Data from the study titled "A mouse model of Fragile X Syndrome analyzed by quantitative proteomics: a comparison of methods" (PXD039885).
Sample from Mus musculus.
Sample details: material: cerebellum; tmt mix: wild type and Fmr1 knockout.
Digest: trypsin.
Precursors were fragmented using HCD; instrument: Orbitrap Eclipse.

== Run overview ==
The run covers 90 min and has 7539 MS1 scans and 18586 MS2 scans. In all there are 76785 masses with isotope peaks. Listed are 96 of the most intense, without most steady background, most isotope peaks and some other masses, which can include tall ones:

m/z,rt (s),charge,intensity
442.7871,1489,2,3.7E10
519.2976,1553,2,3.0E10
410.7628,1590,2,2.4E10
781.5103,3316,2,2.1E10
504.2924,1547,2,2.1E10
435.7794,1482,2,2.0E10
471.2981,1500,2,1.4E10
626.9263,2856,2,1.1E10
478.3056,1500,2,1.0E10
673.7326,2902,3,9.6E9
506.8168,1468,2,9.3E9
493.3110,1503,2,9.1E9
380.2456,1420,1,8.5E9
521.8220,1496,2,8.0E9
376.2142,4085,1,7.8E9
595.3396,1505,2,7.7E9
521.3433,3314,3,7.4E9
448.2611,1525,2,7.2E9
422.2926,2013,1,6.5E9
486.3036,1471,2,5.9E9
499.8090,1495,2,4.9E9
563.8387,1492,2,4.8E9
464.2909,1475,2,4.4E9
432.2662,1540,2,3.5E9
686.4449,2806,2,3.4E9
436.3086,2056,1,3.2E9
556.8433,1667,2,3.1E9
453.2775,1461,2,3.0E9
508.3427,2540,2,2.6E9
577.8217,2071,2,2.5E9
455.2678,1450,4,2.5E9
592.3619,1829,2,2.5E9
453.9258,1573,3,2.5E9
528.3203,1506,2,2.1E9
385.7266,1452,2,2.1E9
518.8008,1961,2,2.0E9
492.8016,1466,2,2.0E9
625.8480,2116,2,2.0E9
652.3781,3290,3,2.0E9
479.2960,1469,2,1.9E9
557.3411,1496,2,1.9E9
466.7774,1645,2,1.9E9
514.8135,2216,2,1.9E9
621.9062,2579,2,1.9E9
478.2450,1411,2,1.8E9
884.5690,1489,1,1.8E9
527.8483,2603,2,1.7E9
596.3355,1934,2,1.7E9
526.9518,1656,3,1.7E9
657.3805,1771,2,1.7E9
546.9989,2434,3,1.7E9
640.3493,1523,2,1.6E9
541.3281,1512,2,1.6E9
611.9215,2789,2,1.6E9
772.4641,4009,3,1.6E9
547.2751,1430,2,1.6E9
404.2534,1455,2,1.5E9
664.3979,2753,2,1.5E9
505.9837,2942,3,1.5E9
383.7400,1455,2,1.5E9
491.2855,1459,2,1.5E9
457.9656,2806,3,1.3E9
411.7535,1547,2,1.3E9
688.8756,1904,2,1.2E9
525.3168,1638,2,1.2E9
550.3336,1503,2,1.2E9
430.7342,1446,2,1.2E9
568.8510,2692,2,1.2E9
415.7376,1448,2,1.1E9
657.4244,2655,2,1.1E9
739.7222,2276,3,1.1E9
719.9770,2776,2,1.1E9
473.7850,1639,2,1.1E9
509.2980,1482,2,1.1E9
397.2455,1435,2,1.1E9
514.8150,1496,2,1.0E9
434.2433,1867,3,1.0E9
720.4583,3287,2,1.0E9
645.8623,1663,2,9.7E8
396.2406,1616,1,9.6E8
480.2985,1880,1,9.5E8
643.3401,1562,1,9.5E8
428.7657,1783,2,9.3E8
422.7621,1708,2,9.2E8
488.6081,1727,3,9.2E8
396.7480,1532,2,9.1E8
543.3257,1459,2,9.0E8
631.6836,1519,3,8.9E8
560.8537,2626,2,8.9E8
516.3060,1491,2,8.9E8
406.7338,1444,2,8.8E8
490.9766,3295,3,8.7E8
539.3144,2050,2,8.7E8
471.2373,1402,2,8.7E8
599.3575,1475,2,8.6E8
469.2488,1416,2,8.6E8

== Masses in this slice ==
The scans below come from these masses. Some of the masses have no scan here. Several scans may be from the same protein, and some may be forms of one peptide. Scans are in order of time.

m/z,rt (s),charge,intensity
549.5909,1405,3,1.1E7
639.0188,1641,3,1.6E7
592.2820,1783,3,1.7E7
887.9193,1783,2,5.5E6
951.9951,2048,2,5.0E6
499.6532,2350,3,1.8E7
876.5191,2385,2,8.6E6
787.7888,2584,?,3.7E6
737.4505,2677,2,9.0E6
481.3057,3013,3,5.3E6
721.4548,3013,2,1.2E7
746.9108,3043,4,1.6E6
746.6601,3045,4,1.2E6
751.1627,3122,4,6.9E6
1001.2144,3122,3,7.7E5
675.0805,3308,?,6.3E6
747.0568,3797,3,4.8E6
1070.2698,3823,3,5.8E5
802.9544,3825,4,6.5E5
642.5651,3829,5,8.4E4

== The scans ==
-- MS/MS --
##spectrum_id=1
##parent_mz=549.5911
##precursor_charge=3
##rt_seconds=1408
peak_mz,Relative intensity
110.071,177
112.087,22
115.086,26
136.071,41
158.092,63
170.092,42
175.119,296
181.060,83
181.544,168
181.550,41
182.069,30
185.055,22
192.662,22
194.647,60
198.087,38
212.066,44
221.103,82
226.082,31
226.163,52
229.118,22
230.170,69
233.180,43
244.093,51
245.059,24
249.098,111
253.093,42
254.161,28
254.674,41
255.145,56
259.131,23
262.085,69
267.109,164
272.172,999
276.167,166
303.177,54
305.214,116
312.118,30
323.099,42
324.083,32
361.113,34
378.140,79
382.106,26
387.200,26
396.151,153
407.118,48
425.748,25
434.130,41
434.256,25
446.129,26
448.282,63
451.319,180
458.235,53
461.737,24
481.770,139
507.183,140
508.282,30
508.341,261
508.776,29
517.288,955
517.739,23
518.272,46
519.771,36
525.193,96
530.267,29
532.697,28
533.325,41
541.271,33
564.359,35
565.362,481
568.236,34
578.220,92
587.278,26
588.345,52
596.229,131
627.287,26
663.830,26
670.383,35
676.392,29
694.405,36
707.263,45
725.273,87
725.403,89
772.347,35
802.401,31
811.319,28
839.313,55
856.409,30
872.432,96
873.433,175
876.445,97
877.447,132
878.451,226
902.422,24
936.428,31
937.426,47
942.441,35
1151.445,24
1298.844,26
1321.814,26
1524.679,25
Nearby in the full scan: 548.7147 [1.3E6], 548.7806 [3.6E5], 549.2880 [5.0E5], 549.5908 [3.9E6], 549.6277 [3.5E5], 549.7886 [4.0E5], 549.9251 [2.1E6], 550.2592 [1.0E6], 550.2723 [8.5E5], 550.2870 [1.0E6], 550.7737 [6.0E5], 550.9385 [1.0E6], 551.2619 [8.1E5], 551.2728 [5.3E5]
Candidate: EHEEAENNEGGK[TMTpro] - 99%
Protein: Solute carrier family 12 member 5 (Slc12a5, Q91V14)
Fragment annotation: y1 at 451.319, y1(2+) at 226.163, y2 at 508.341, y2(2+) at 254.674, y3 at 565.362, y4 at 694.405, b2 at 267.109, b3 at 396.151, b4 at 525.193, b5 at 596.229, b6 at 725.273, b7 at 839.313, y4-H2O at 676.392, b2-H2O at 249.098, b3-H2O at 378.140, b4-H2O at 507.183, b5-H2O at 578.220, b6-H2O at 707.263, b9-H2O(2+) at 532.697, a5 at 568.236, a7 at 811.319, EGG-H2O internal at 226.082, EGG internal at 244.093, H immonium at 110.071, intact tag at 305.214

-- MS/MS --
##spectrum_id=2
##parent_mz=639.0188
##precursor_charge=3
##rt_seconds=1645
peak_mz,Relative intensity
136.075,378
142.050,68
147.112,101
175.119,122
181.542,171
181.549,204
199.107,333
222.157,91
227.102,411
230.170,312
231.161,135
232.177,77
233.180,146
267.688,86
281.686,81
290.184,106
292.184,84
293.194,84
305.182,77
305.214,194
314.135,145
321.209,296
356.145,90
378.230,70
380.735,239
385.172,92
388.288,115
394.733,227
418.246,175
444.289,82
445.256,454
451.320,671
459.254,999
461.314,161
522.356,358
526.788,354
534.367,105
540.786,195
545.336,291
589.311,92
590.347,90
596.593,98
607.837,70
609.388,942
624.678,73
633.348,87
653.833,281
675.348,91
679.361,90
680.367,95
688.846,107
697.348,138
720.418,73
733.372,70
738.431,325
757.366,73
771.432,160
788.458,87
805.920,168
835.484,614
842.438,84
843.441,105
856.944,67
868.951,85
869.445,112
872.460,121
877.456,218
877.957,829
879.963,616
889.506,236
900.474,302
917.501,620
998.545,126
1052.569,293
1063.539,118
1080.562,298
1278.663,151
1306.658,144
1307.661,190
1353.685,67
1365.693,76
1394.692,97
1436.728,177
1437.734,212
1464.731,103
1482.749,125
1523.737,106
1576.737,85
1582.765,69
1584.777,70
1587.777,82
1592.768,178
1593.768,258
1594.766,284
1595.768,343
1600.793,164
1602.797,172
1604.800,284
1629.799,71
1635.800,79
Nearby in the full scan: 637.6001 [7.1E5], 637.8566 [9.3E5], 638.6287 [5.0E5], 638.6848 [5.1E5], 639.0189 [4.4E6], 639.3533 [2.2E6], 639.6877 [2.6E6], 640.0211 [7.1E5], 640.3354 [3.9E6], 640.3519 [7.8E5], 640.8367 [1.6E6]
Candidate: [TMTpro]-RTPEEYPESAK[TMTpro] - 99%
Protein: N(G),N(G)-dimethylarginine dimethylaminohydrolase 1 (Ddah1, Q9CWS0)
Fragment annotation: y1 at 451.320, y2 at 522.356, y3 at 609.388, y4 at 738.431, y5 at 835.484, y5(2+) at 418.246, y6 at 998.545, y9 at 1353.685, b1 at 461.314, b1(2+) at 231.161, b2(2+) at 281.686, b4 at 788.458, b4(2+) at 394.733, b5 at 917.501, b5(2+) at 459.254, b6 at 1080.562, b6(2+) at 540.786, b7(2+) at 589.311, b8 at 1306.658, b8(2+) at 653.833, b9(2+) at 697.348, b10 at 1464.731, y4-H2O at 720.418, y10-H2O at 1436.728, b2-NH3 at 545.336, b3-H2O(2+) at 321.209, b4-NH3 at 771.432, b5-NH3 at 900.474, b6-NH3 at 1063.539, a2 at 534.367, a5 at 889.506, a6 at 1052.569, a8 at 1278.663, parent-NH3(3+) at 633.348, TP internal at 199.107, PE internal at 227.102, PES internal at 314.135, PEE internal at 356.145, PESA internal at 385.172, Y immonium at 136.075, intact tag at 305.214, b8 M+1 at 1307.661, y10-H2O M+1 at 1437.734

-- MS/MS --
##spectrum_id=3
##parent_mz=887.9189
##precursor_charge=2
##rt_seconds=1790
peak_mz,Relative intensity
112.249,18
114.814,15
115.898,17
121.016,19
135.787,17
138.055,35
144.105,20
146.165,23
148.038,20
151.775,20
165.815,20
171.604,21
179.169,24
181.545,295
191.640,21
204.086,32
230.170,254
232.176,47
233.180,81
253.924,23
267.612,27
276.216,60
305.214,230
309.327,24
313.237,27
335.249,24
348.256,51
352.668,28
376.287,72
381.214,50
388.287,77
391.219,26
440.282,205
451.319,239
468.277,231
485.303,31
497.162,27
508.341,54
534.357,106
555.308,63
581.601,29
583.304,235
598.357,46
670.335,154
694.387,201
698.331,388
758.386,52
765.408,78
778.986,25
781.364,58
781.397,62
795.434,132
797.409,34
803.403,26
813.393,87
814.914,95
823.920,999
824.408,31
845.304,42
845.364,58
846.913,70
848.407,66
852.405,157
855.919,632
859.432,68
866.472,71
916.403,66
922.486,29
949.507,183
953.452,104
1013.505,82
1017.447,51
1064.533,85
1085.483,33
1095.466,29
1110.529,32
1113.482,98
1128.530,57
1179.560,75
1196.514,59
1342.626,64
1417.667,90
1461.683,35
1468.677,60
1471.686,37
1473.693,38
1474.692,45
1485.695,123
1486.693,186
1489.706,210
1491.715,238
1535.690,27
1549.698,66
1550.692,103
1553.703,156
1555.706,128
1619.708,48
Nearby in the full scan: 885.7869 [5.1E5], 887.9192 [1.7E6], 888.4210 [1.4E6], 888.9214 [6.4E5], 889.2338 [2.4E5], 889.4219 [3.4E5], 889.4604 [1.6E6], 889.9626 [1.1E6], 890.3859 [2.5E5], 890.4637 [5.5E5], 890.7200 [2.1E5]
Candidate: [TMTpro]-YDDM[Oxidation]ATC[Carbamidomethyl]M[Oxidation]K[TMTpro] - 99%
Protein: 14-3-3 protein theta (Ywhaq, P68254)
Fragment annotation: y1 at 451.319, y2 at 598.357, y3 at 758.386, y4 at 859.432, b1 at 468.277, b2 at 583.304, b3 at 698.331, b4 at 845.364, b5 at 916.403, b6 at 1017.447, y2-CH4SO at 534.357, y3-CH4SO at 694.387, y4-CH4SO at 795.434, y5-CH4SO at 866.472, y6-CH4SO at 1013.505, y7-CH4SO at 1128.530, b4-CH4SO at 781.364, b5-CH4SO at 852.405, b6-CH4SO at 953.452, b7-CH4SO at 1113.482, a1 at 440.282, a2 at 555.308, a3 at 670.335, parent-CH4SO(2+) at 855.919, intact tag at 305.214

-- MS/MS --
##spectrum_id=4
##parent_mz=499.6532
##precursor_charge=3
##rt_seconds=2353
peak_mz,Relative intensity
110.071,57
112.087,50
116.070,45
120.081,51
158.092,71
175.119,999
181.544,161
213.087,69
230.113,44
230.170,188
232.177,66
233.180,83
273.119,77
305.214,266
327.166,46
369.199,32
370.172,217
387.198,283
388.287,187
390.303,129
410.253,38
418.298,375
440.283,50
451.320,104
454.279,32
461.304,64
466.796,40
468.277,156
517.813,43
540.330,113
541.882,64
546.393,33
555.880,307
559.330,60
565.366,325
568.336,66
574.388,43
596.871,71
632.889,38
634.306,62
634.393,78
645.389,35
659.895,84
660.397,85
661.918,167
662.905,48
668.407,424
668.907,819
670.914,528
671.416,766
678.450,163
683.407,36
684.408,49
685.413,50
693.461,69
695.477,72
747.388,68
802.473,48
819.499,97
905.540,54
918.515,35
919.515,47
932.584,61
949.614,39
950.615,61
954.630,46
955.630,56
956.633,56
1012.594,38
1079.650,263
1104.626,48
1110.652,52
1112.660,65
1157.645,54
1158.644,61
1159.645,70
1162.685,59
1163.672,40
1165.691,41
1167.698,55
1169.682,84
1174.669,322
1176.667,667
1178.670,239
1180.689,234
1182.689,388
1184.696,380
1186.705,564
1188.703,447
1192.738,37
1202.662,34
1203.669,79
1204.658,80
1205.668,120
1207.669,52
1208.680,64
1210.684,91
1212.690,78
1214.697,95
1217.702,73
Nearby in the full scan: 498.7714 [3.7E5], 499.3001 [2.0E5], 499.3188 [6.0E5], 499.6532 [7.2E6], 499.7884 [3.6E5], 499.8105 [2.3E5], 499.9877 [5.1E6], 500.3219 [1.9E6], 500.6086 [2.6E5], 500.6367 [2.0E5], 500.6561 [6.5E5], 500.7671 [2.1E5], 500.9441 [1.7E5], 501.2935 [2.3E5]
Candidate: [TMTpro]-IFIK[TMTpro]PDR - 99%
Protein: Large ribosomal subunit protein uL11m (Mrpl11, Q9CQF0)
Fragment annotation: y1 at 175.119, y3 at 387.198, y4 at 819.499, y4(2+) at 410.253, y5 at 932.584, y5(2+) at 466.796, y6 at 1079.650, y6(2+) at 540.330, b1 at 418.298, b2 at 565.366, b3 at 678.450, b4(2+) at 555.880, b6(2+) at 661.918, y1-NH3 at 158.092, y2-NH3 at 273.119, y3-NH3 at 370.172, y4-NH3 at 802.473, a1 at 390.303, K[TMTpro]PD internal at 645.389, FIK[TMTpro] internal at 693.461, R-NH3 immonium at 112.087, F immonium at 120.081, intact tag at 305.214

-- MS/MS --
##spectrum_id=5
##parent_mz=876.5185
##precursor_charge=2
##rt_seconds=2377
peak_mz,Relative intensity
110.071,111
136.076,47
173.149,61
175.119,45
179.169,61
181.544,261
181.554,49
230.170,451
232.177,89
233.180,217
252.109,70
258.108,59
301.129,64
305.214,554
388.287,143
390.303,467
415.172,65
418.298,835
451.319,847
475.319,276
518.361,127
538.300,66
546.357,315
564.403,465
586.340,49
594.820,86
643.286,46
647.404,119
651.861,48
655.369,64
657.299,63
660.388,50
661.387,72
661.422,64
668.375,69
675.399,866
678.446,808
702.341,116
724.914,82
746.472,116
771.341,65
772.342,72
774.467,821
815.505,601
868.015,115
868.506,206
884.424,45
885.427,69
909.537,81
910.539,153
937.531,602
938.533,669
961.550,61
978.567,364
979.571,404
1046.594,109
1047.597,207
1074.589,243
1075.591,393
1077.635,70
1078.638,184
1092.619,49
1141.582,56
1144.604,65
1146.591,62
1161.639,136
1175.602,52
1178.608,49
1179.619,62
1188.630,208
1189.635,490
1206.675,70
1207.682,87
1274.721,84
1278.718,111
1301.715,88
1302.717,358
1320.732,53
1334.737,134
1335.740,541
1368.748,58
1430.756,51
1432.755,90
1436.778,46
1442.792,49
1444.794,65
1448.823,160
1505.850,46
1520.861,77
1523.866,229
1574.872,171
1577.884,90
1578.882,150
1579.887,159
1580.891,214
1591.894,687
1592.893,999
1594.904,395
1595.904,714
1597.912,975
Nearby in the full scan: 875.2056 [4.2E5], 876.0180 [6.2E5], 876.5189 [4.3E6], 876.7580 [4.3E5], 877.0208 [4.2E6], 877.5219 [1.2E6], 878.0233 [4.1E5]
Candidate: [TMTpro]-IGAEVYHNLK[TMTpro] - 99%
Protein: Alpha-enolase (Eno1, P17182)
Fragment annotation: y1 at 451.319, y2 at 564.403, y3 at 678.446, y4 at 815.505, y5 at 978.567, y6 at 1077.635, y7 at 1206.675, y9 at 1334.737, b1 at 418.298, b2 at 475.319, b3 at 546.357, b4 at 675.399, b5 at 774.467, b6 at 937.531, b7 at 1074.589, b8 at 1188.630, b8(2+) at 594.820, b9 at 1301.715, y3-NH3 at 661.422, y5-NH3 at 961.550, a1 at 390.303, a3 at 518.361, a4 at 647.404, a5 at 746.472, a6 at 909.537, a7 at 1046.594, HN internal at 252.109, GAE internal at 258.108, YH internal at 301.129, YHN internal at 415.172, H immonium at 110.071, Y immonium at 136.076, intact tag at 305.214, b6 M+1 at 938.533, y5 M+1 at 979.571, y7 M+1 at 1207.682

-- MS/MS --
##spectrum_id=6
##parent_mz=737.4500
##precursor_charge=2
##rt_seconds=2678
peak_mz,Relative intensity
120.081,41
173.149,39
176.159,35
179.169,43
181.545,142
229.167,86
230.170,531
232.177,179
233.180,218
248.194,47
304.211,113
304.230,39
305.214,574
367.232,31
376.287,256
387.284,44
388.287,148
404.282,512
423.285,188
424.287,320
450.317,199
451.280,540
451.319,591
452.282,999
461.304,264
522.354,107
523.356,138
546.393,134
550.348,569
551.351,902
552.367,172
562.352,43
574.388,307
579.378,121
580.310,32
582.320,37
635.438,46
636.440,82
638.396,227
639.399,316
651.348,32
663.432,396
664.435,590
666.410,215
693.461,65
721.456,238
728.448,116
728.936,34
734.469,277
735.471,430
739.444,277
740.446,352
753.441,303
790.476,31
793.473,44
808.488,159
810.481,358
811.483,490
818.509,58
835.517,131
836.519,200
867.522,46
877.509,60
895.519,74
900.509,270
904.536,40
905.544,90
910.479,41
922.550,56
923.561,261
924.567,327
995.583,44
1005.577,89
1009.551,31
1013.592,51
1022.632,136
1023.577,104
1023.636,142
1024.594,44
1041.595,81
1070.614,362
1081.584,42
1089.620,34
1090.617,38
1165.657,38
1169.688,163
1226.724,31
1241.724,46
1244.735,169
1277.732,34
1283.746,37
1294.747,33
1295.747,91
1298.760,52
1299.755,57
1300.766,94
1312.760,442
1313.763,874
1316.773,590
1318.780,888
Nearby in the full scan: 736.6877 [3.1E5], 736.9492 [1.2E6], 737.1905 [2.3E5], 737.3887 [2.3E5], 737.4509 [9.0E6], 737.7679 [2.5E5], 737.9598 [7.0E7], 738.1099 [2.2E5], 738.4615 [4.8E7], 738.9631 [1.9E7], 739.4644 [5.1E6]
Candidate: [TMTpro]-VGLFSSQK[TMTpro] - 99%
Protein: Serine/arginine repetitive matrix protein 2 (Srrm2, Q8BTI8)
Fragment annotation: y1 at 451.319, y2 at 579.378, y3 at 666.410, y4 at 753.441, y5 at 900.509, y6 at 1013.592, y7 at 1070.614, b1 at 404.282, b2 at 461.304, b3 at 574.388, b4 at 721.456, b5 at 808.488, b6 at 895.519, b7 at 1023.577, y2-NH3 at 562.352, y6-H2O at 995.583, b5-H2O at 790.476, b6-H2O at 877.509, a1 at 376.287, a3 at 546.393, a4 at 693.461, a6 at 867.522, parent-H2O(2+) at 728.448, parent-NH3(2+) at 728.936, F immonium at 120.081, intact tag at 305.214
Probably mixed in: [TMTpro]-FVIATSTK[TMTpro] [z=2] - b2 at 551.351, y2 at 552.367, y3 at 639.399, b3 at 664.435, b4 at 735.471, y4 at 740.446, y5 at 811.483, b5 at 836.519, y6 at 924.567, y7 at 1023.636, b7 at 1024.594

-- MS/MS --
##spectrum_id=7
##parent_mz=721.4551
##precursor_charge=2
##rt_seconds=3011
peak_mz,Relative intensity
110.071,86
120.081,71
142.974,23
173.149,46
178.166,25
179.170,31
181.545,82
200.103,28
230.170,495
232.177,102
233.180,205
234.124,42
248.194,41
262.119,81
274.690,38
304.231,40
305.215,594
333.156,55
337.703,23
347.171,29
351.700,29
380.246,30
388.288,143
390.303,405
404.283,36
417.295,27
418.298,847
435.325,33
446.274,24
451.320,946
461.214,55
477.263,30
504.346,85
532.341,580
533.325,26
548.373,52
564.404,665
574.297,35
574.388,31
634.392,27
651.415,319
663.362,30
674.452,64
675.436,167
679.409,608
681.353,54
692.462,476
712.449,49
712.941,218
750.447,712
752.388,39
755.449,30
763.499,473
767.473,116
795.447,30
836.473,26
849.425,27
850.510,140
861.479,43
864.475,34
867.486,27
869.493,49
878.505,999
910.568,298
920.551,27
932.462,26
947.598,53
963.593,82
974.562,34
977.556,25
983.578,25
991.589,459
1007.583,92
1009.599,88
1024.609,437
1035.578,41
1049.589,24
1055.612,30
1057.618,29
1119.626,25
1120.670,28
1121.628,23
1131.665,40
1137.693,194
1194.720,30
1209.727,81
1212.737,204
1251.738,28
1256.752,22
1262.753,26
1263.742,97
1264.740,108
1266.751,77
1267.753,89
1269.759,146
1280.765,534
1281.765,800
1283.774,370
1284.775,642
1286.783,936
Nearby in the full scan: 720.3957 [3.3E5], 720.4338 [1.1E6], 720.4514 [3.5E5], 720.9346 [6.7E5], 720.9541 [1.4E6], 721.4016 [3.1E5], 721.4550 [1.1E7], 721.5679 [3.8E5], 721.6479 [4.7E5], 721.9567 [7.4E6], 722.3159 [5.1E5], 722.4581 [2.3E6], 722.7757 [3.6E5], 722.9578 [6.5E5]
Candidate: [TMTpro]-LNFAQLK[TMTpro] - 99%
Protein: Medium-chain acyl-CoA ligase ACSF2, mitochondrial (Acsf2, Q8VCW8)
Fragment annotation: y1 at 451.320, y2 at 564.404, y3 at 692.462, y4 at 763.499, y5 at 910.568, y6 at 1024.609, b1 at 418.298, b2 at 532.341, b3 at 679.409, b4 at 750.447, b5 at 878.505, b6 at 991.589, y3-H2O at 674.452, y3-NH3 at 675.436, y6-NH3 at 1007.583, b5-NH3 at 861.479, b6-NH3 at 974.562, a1 at 390.303, a2 at 504.346, a3 at 651.415, a5 at 850.510, a6 at 963.593, parent-H2O(2+) at 712.449, parent-NH3(2+) at 712.941, AQ internal at 200.103, NF-CO internal at 234.124, NF internal at 262.119, NFA internal at 333.156, FAQ internal at 347.171, NFAQ internal at 461.214, F immonium at 120.081, intact tag at 305.215

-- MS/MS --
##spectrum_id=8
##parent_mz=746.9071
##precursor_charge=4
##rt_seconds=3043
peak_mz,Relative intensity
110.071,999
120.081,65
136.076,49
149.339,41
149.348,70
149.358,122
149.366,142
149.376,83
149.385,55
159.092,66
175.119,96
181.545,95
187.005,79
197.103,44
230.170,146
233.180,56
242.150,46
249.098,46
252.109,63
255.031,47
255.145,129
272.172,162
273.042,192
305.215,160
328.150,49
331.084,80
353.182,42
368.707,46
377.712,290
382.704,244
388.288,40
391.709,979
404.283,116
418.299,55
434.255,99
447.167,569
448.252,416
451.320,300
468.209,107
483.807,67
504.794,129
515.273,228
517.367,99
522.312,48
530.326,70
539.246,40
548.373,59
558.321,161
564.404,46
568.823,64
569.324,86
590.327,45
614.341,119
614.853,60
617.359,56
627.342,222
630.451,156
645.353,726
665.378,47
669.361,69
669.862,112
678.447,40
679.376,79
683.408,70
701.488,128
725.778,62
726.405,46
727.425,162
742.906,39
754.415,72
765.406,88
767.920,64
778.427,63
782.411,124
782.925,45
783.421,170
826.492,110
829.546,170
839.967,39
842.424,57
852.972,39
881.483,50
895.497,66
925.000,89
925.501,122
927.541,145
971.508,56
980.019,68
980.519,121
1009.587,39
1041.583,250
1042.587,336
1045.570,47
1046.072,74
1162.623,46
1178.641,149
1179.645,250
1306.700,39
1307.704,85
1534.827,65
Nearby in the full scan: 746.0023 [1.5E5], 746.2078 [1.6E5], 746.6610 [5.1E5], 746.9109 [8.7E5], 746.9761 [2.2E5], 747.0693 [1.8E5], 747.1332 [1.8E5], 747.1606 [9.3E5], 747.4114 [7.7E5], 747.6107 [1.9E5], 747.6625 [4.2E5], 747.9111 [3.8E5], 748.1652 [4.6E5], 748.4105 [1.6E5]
Candidate: [TMTpro]-DGVSHLIQ[Ammonia-loss]SGGLGGLQHNTVLVGWPR - 70%
Protein: Solute carrier family 12 member 5 (Slc12a5, Q91V14), if the peptide is right
Fragment annotation: y1 at 175.119, y2 at 272.172, y4 at 515.273, y5 at 614.341, y6 at 727.425, y7 at 826.492, y8 at 927.541, y9 at 1041.583, y10 at 1178.641, y11 at 1306.700, y19(2+) at 980.019, b14(2+) at 783.421, y2-NH3 at 255.145, y19-NH3(2+) at 971.508, b3-H2O at 558.321, b4-H2O at 645.353, b5-H2O at 782.411, b5-H2O(2+) at 391.709, b6-H2O at 895.497, b6-H2O(2+) at 448.252, b7-H2O(2+) at 504.794, LQ internal at 242.150, HN internal at 252.109, H immonium at 110.071, W immonium at 159.092, intact tag at 305.215, y19(2+) M+1 at 980.519

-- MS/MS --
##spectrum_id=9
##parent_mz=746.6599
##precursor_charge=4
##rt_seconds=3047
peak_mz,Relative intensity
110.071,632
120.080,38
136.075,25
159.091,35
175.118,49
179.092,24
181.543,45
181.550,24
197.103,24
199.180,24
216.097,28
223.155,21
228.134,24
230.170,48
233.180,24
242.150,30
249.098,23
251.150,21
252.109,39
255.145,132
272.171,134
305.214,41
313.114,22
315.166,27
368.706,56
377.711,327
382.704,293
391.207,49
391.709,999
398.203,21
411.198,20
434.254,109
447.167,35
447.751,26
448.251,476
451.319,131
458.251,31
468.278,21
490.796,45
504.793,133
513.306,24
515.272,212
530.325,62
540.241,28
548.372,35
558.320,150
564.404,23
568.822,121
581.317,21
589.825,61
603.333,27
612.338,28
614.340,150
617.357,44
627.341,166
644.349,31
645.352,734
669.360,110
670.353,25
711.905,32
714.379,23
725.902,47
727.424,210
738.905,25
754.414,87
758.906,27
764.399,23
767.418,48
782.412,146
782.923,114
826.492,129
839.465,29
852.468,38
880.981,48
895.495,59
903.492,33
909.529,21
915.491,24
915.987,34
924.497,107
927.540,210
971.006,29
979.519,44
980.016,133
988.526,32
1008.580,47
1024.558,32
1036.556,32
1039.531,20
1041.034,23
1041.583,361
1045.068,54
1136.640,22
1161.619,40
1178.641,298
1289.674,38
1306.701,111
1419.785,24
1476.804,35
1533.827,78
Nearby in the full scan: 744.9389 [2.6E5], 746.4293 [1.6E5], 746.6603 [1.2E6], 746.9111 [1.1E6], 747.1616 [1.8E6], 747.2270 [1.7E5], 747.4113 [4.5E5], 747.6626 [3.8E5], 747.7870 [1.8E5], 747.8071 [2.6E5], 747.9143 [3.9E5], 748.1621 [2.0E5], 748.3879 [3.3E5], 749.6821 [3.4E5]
Candidate: [TMTpro]-D[Dehydrated]GVSHLIQSGGLGGLQHNTVLVGWPR - 85%
Protein: Solute carrier family 12 member 5 (Slc12a5, Q91V14)
Fragment annotation: y1 at 175.118, y2 at 272.171, y3 at 458.251, y4 at 515.272, y5 at 614.340, y6 at 727.424, y7 at 826.492, y8 at 927.540, y9 at 1041.583, y10 at 1178.641, y10(2+) at 589.825, y11 at 1306.701, y12 at 1419.785, y13 at 1476.804, y13(2+) at 738.905, y14 at 1533.827, y14(2+) at 767.418, y16(2+) at 852.468, y17(2+) at 880.981, y18(2+) at 924.497, y19(2+) at 988.526, y20(2+) at 1045.068, b3 at 558.320, b4 at 645.352, b5 at 782.412, b5(2+) at 391.709, b6 at 895.495, b6(2+) at 448.251, b7 at 1008.580, b7(2+) at 504.793, b8 at 1136.640, b8(2+) at 568.822, b9(2+) at 612.338, b11(2+) at 669.360, b12(2+) at 725.902, b13(2+) at 754.414, b14(2+) at 782.923, b15(2+) at 839.465, b16(2+) at 903.492, y2-NH3 at 255.145, y8-H2O at 909.529, y9-NH3 at 1024.558, y10-NH3 at 1161.619, y10-NH3(2+) at 581.317, y11-NH3 at 1289.674, y14-NH3(2+) at 758.906, y18-H2O(2+) at 915.491, y18-NH3(2+) at 915.987, y19-H2O(2+) at 979.519, y19-NH3(2+) at 980.016, y20-NH3(2+) at 1036.556, b4-H2O at 627.341, b5-H2O at 764.399, b5-H2O(2+) at 382.704, b9-H2O(2+) at 603.333, a3 at 530.325, a4 at 617.357, QS internal at 216.097, HL-CO internal at 223.155, GGL internal at 228.134, IQ internal at 242.150, HL internal at 251.150, HN internal at 252.109, NTV internal at 315.166, H immonium at 110.071, W immonium at 159.091, intact tag at 305.214

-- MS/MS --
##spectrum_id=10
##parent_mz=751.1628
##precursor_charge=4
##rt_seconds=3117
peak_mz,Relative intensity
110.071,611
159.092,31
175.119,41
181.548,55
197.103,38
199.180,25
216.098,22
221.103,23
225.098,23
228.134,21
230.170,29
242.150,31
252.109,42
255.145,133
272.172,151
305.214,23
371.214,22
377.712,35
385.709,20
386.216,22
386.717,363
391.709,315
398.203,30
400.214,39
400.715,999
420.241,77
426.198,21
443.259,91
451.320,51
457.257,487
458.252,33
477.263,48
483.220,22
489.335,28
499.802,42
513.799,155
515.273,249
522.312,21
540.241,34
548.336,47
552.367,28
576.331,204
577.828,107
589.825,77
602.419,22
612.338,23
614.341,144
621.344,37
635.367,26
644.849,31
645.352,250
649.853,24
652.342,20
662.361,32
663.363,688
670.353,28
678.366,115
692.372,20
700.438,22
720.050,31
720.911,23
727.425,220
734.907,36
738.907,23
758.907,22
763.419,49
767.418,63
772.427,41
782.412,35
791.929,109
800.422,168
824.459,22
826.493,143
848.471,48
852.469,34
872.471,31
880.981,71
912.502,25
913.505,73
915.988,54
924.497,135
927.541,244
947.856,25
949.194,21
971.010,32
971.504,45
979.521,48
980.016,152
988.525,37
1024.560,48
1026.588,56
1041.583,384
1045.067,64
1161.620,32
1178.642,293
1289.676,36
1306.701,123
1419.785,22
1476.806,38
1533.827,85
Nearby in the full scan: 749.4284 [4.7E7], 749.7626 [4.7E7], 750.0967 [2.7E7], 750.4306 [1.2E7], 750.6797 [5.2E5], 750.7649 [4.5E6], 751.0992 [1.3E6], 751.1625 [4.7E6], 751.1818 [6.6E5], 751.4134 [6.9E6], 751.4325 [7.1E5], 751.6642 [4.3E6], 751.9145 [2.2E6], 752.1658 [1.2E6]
Relative to scan 9, this peptide measures about 18.01 Da heavier. The peaks in common include scan 9's y13(2+), y14, y14(2+), y16(2+), y17(2+), y18(2+), y19(2+) and y20(2+). Moved by the same mass, divided by the ion's charge: scan 9's b3 to 576.331, b4 to 663.363, b5 to 800.422, b5(2+) to 400.715, b6 to 913.505.
Candidate: [TMTpro]-DGVSHLIQSGGLGGLQHNTVLVGWPR - 99%
Protein: Solute carrier family 12 member 5 (Slc12a5, Q91V14)
Fragment annotation: y1 at 175.119, y2 at 272.172, y3 at 458.252, y4 at 515.273, y5 at 614.341, y6 at 727.425, y7 at 826.493, y8 at 927.541, y9 at 1041.583, y10 at 1178.642, y10(2+) at 589.825, y11 at 1306.701, y12 at 1419.785, y13 at 1476.806, y13(2+) at 738.907, y14 at 1533.827, y14(2+) at 767.418, y16(2+) at 852.469, y17(2+) at 880.981, y18(2+) at 924.497, y19(2+) at 988.525, y20(2+) at 1045.067, b1 at 420.241, b2 at 477.263, b3 at 576.331, b4 at 663.363, b5 at 800.422, b5(2+) at 400.715, b6 at 913.505, b6(2+) at 457.257, b7 at 1026.588, b7(2+) at 513.799, b8(2+) at 577.828, b9(2+) at 621.344, b10(2+) at 649.853, b11(2+) at 678.366, b12(2+) at 734.907, b13(2+) at 763.419, b14(2+) at 791.929, b15(2+) at 848.471, b16(2+) at 912.502, b18(3+) at 692.372, y2-NH3 at 255.145, y9-NH3 at 1024.560, y10-NH3 at 1161.620, y11-NH3 at 1289.676, y11-H2O(2+) at 644.849, y14-NH3(2+) at 758.907, y17-NH3(2+) at 872.471, y18-NH3(2+) at 915.988, y19-H2O(2+) at 979.521, y19-NH3(2+) at 980.016, b4-H2O at 645.352, b5-H2O at 782.412, b5-H2O(2+) at 391.709, b9-H2O(2+) at 612.338, a3 at 548.336, a4 at 635.367, a5 at 772.427, SH-CO internal at 197.103, QS internal at 216.098, SH internal at 225.098, GGL internal at 228.134, IQ internal at 242.150, HN internal at 252.109, H immonium at 110.071, W immonium at 159.092, intact tag at 305.214

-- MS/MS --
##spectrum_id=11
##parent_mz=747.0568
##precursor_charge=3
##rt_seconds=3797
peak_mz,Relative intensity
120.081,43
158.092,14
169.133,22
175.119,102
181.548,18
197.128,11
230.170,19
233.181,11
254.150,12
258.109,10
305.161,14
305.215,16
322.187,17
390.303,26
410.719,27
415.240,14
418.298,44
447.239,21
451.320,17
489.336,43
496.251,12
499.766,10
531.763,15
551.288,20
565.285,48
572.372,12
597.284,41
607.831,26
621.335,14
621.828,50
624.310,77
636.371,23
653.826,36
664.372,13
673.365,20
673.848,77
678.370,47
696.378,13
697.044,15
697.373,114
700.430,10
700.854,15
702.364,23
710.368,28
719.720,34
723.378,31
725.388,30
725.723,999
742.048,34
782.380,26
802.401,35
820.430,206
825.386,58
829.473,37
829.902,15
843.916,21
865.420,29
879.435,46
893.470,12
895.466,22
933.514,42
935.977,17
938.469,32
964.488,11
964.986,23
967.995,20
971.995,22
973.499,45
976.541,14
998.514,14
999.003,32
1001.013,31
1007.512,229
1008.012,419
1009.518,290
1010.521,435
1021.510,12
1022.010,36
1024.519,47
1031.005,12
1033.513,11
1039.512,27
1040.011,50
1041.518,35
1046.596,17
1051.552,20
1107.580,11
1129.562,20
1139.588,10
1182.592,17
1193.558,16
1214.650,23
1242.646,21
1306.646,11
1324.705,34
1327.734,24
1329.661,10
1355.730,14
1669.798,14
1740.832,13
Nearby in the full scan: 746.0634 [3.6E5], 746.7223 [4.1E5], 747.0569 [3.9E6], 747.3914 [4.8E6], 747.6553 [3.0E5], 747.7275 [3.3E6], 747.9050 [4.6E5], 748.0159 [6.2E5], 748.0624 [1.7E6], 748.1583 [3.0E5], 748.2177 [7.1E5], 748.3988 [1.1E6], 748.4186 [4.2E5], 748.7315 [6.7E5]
Candidate: [TMTpro]-LAM[Oxidation]QEFMILPVGASSFR + a sodium ion in place of a proton (+21.982 Da) (site open) - 90%
Protein: Alpha-enolase (Eno1, P17182)
Fragment annotation: y1 at 175.119, y2 at 322.187, y4 at 496.251, y6 at 624.310, y7 at 723.378, y8 at 820.430, y8(2+) at 410.719, y9 at 933.514, y10 at 1046.596, y12 at 1324.705, y14(2+) at 802.401, b1 at 418.298, b2 at 489.336, b3 at 636.371, b7 at 1193.558, b8 at 1306.646, y1-NH3 at 158.092, y2-NH3 at 305.161, b3-CH4SO at 572.372, b4-CH4SO at 700.430, b7-CH4SO at 1129.562, b8-CH4SO at 1242.646, b9-CH4SO at 1355.730, a1 at 390.303, parent-CH4SO(3+) at 725.723, F immonium at 120.081, intact tag at 305.215

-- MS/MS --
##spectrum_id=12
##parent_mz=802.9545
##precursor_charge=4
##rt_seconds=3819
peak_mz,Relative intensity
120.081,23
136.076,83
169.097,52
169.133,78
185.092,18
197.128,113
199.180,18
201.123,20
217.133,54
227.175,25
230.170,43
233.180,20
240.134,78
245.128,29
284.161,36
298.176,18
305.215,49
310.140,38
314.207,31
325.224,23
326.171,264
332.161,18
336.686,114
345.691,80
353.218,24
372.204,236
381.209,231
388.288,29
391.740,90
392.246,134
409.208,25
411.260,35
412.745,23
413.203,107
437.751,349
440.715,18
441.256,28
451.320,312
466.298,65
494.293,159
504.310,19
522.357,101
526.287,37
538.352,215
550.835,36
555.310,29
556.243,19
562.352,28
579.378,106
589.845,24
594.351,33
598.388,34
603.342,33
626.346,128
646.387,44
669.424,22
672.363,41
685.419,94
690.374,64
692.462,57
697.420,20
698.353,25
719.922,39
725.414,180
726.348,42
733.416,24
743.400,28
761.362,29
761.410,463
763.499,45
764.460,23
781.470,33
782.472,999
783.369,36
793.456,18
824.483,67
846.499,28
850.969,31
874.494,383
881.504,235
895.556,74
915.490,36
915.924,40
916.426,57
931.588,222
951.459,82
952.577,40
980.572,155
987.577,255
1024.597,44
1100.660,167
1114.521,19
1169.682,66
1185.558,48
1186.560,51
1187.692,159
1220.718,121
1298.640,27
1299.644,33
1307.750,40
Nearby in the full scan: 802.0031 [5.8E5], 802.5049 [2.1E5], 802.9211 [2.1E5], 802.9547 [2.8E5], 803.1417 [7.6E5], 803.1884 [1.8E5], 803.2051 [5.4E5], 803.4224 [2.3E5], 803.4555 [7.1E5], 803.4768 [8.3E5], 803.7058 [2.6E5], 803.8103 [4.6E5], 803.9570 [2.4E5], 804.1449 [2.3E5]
Candidate: [TMTpro]-SYAVVGVPPDVM[Oxidation]GIGPAYAIPAALQK[TMTpro] - 90%
Protein: 3-ketoacyl-CoA thiolase A, peroxisomal (Acaa1a, Q921H8) (or a close relative)
Fragment annotation: y1 at 451.320, y2 at 579.378, y3 at 692.462, y4 at 763.499, y6 at 931.588, y6(2+) at 466.298, b1 at 392.246, b2 at 555.310, b3 at 626.346, b4 at 725.414, b5 at 824.483, b6 at 881.504, b7 at 980.572, y2-NH3 at 562.352, a4 at 697.420, a7 at 952.577, PAA internal at 240.134, PPD internal at 310.140, PAY internal at 332.161, VGVP internal at 353.218, VPPD internal at 409.208, PPDVM[Oxidation] internal at 556.243, Y immonium at 136.076, intact tag at 305.215
Probably mixed in: [TMTpro]-SPNSAILLSPVEIPFSK[TMTpro] [z=3] - y2 at 538.352, b3 at 603.342, y3 at 685.419, b4 at 690.374, b5 at 761.410, y4 at 782.472, b6 at 874.494, y5 at 895.556, b7 at 987.577, y6 at 1024.597, b8 at 1100.660, b9 at 1187.692, y8 at 1220.718, y9 at 1307.750

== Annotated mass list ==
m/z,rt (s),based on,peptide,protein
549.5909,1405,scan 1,EHEEAENNEGGK[TMTpro],Slc12a5
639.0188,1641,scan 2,[TMTpro]-RTPEEYPESAK[TMTpro],Ddah1
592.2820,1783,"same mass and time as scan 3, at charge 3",[TMTpro]-YDDM[Oxidation]ATC[Carbamidomethyl]M[Oxidation]K[TMTpro],Ywhaq
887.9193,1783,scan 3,[TMTpro]-YDDM[Oxidation]ATC[Carbamidomethyl]M[Oxidation]K[TMTpro],Ywhaq
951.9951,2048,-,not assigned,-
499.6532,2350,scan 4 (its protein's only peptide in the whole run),[TMTpro]-IFIK[TMTpro]PDR,Mrpl11 (rests on one peptide)
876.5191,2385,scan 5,[TMTpro]-IGAEVYHNLK[TMTpro],Eno1
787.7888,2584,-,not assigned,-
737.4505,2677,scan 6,[TMTpro]-VGLFSSQK[TMTpro],Srrm2
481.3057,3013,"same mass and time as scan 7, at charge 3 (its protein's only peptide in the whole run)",[TMTpro]-LNFAQLK[TMTpro],Acsf2 (rests on one peptide)
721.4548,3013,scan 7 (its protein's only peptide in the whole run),[TMTpro]-LNFAQLK[TMTpro],Acsf2 (rests on one peptide)
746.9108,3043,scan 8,[TMTpro]-DGVSHLIQ[Ammonia-loss]SGGLGGLQHNTVLVGWPR (uncertain),"Slc12a5, if the peptide is right"
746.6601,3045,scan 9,[TMTpro]-D[Dehydrated]GVSHLIQSGGLGGLQHNTVLVGWPR,Slc12a5
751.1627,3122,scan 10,[TMTpro]-DGVSHLIQSGGLGGLQHNTVLVGWPR,Slc12a5
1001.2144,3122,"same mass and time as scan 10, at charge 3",[TMTpro]-DGVSHLIQSGGLGGLQHNTVLVGWPR,Slc12a5
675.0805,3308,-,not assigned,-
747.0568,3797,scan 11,"[TMTpro]-LAM[Oxidation]QEFMILPVGASSFR and a sodium ion in place of a proton (+21.982 Da), position not fixed by the fragments",Eno1
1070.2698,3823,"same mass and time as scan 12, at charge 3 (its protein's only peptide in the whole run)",[TMTpro]-SYAVVGVPPDVM[Oxidation]GIGPAYAIPAALQK[TMTpro],Acaa1a (or a close relative) (rests on one peptide)
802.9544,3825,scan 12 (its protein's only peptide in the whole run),[TMTpro]-SYAVVGVPPDVM[Oxidation]GIGPAYAIPAALQK[TMTpro],Acaa1a (or a close relative) (rests on one peptide)
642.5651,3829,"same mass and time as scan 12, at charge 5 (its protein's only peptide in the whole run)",[TMTpro]-SYAVVGVPPDVM[Oxidation]GIGPAYAIPAALQK[TMTpro],Acaa1a (or a close relative) (rests on one peptide)

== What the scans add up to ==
- Scans 1, 9 and 10: 2 peptides of Solute carrier family 12 member 5 (Slc12a5, Q91V14). These scans cover residues 100-111 and 775-800 of its 1138 residues. Scan 8 may belong here too.
- Scans 5 and 11: 2 peptides of Alpha-enolase (Eno1, P17182). These scans cover residues 163-179 and 184-193 of its 434 residues.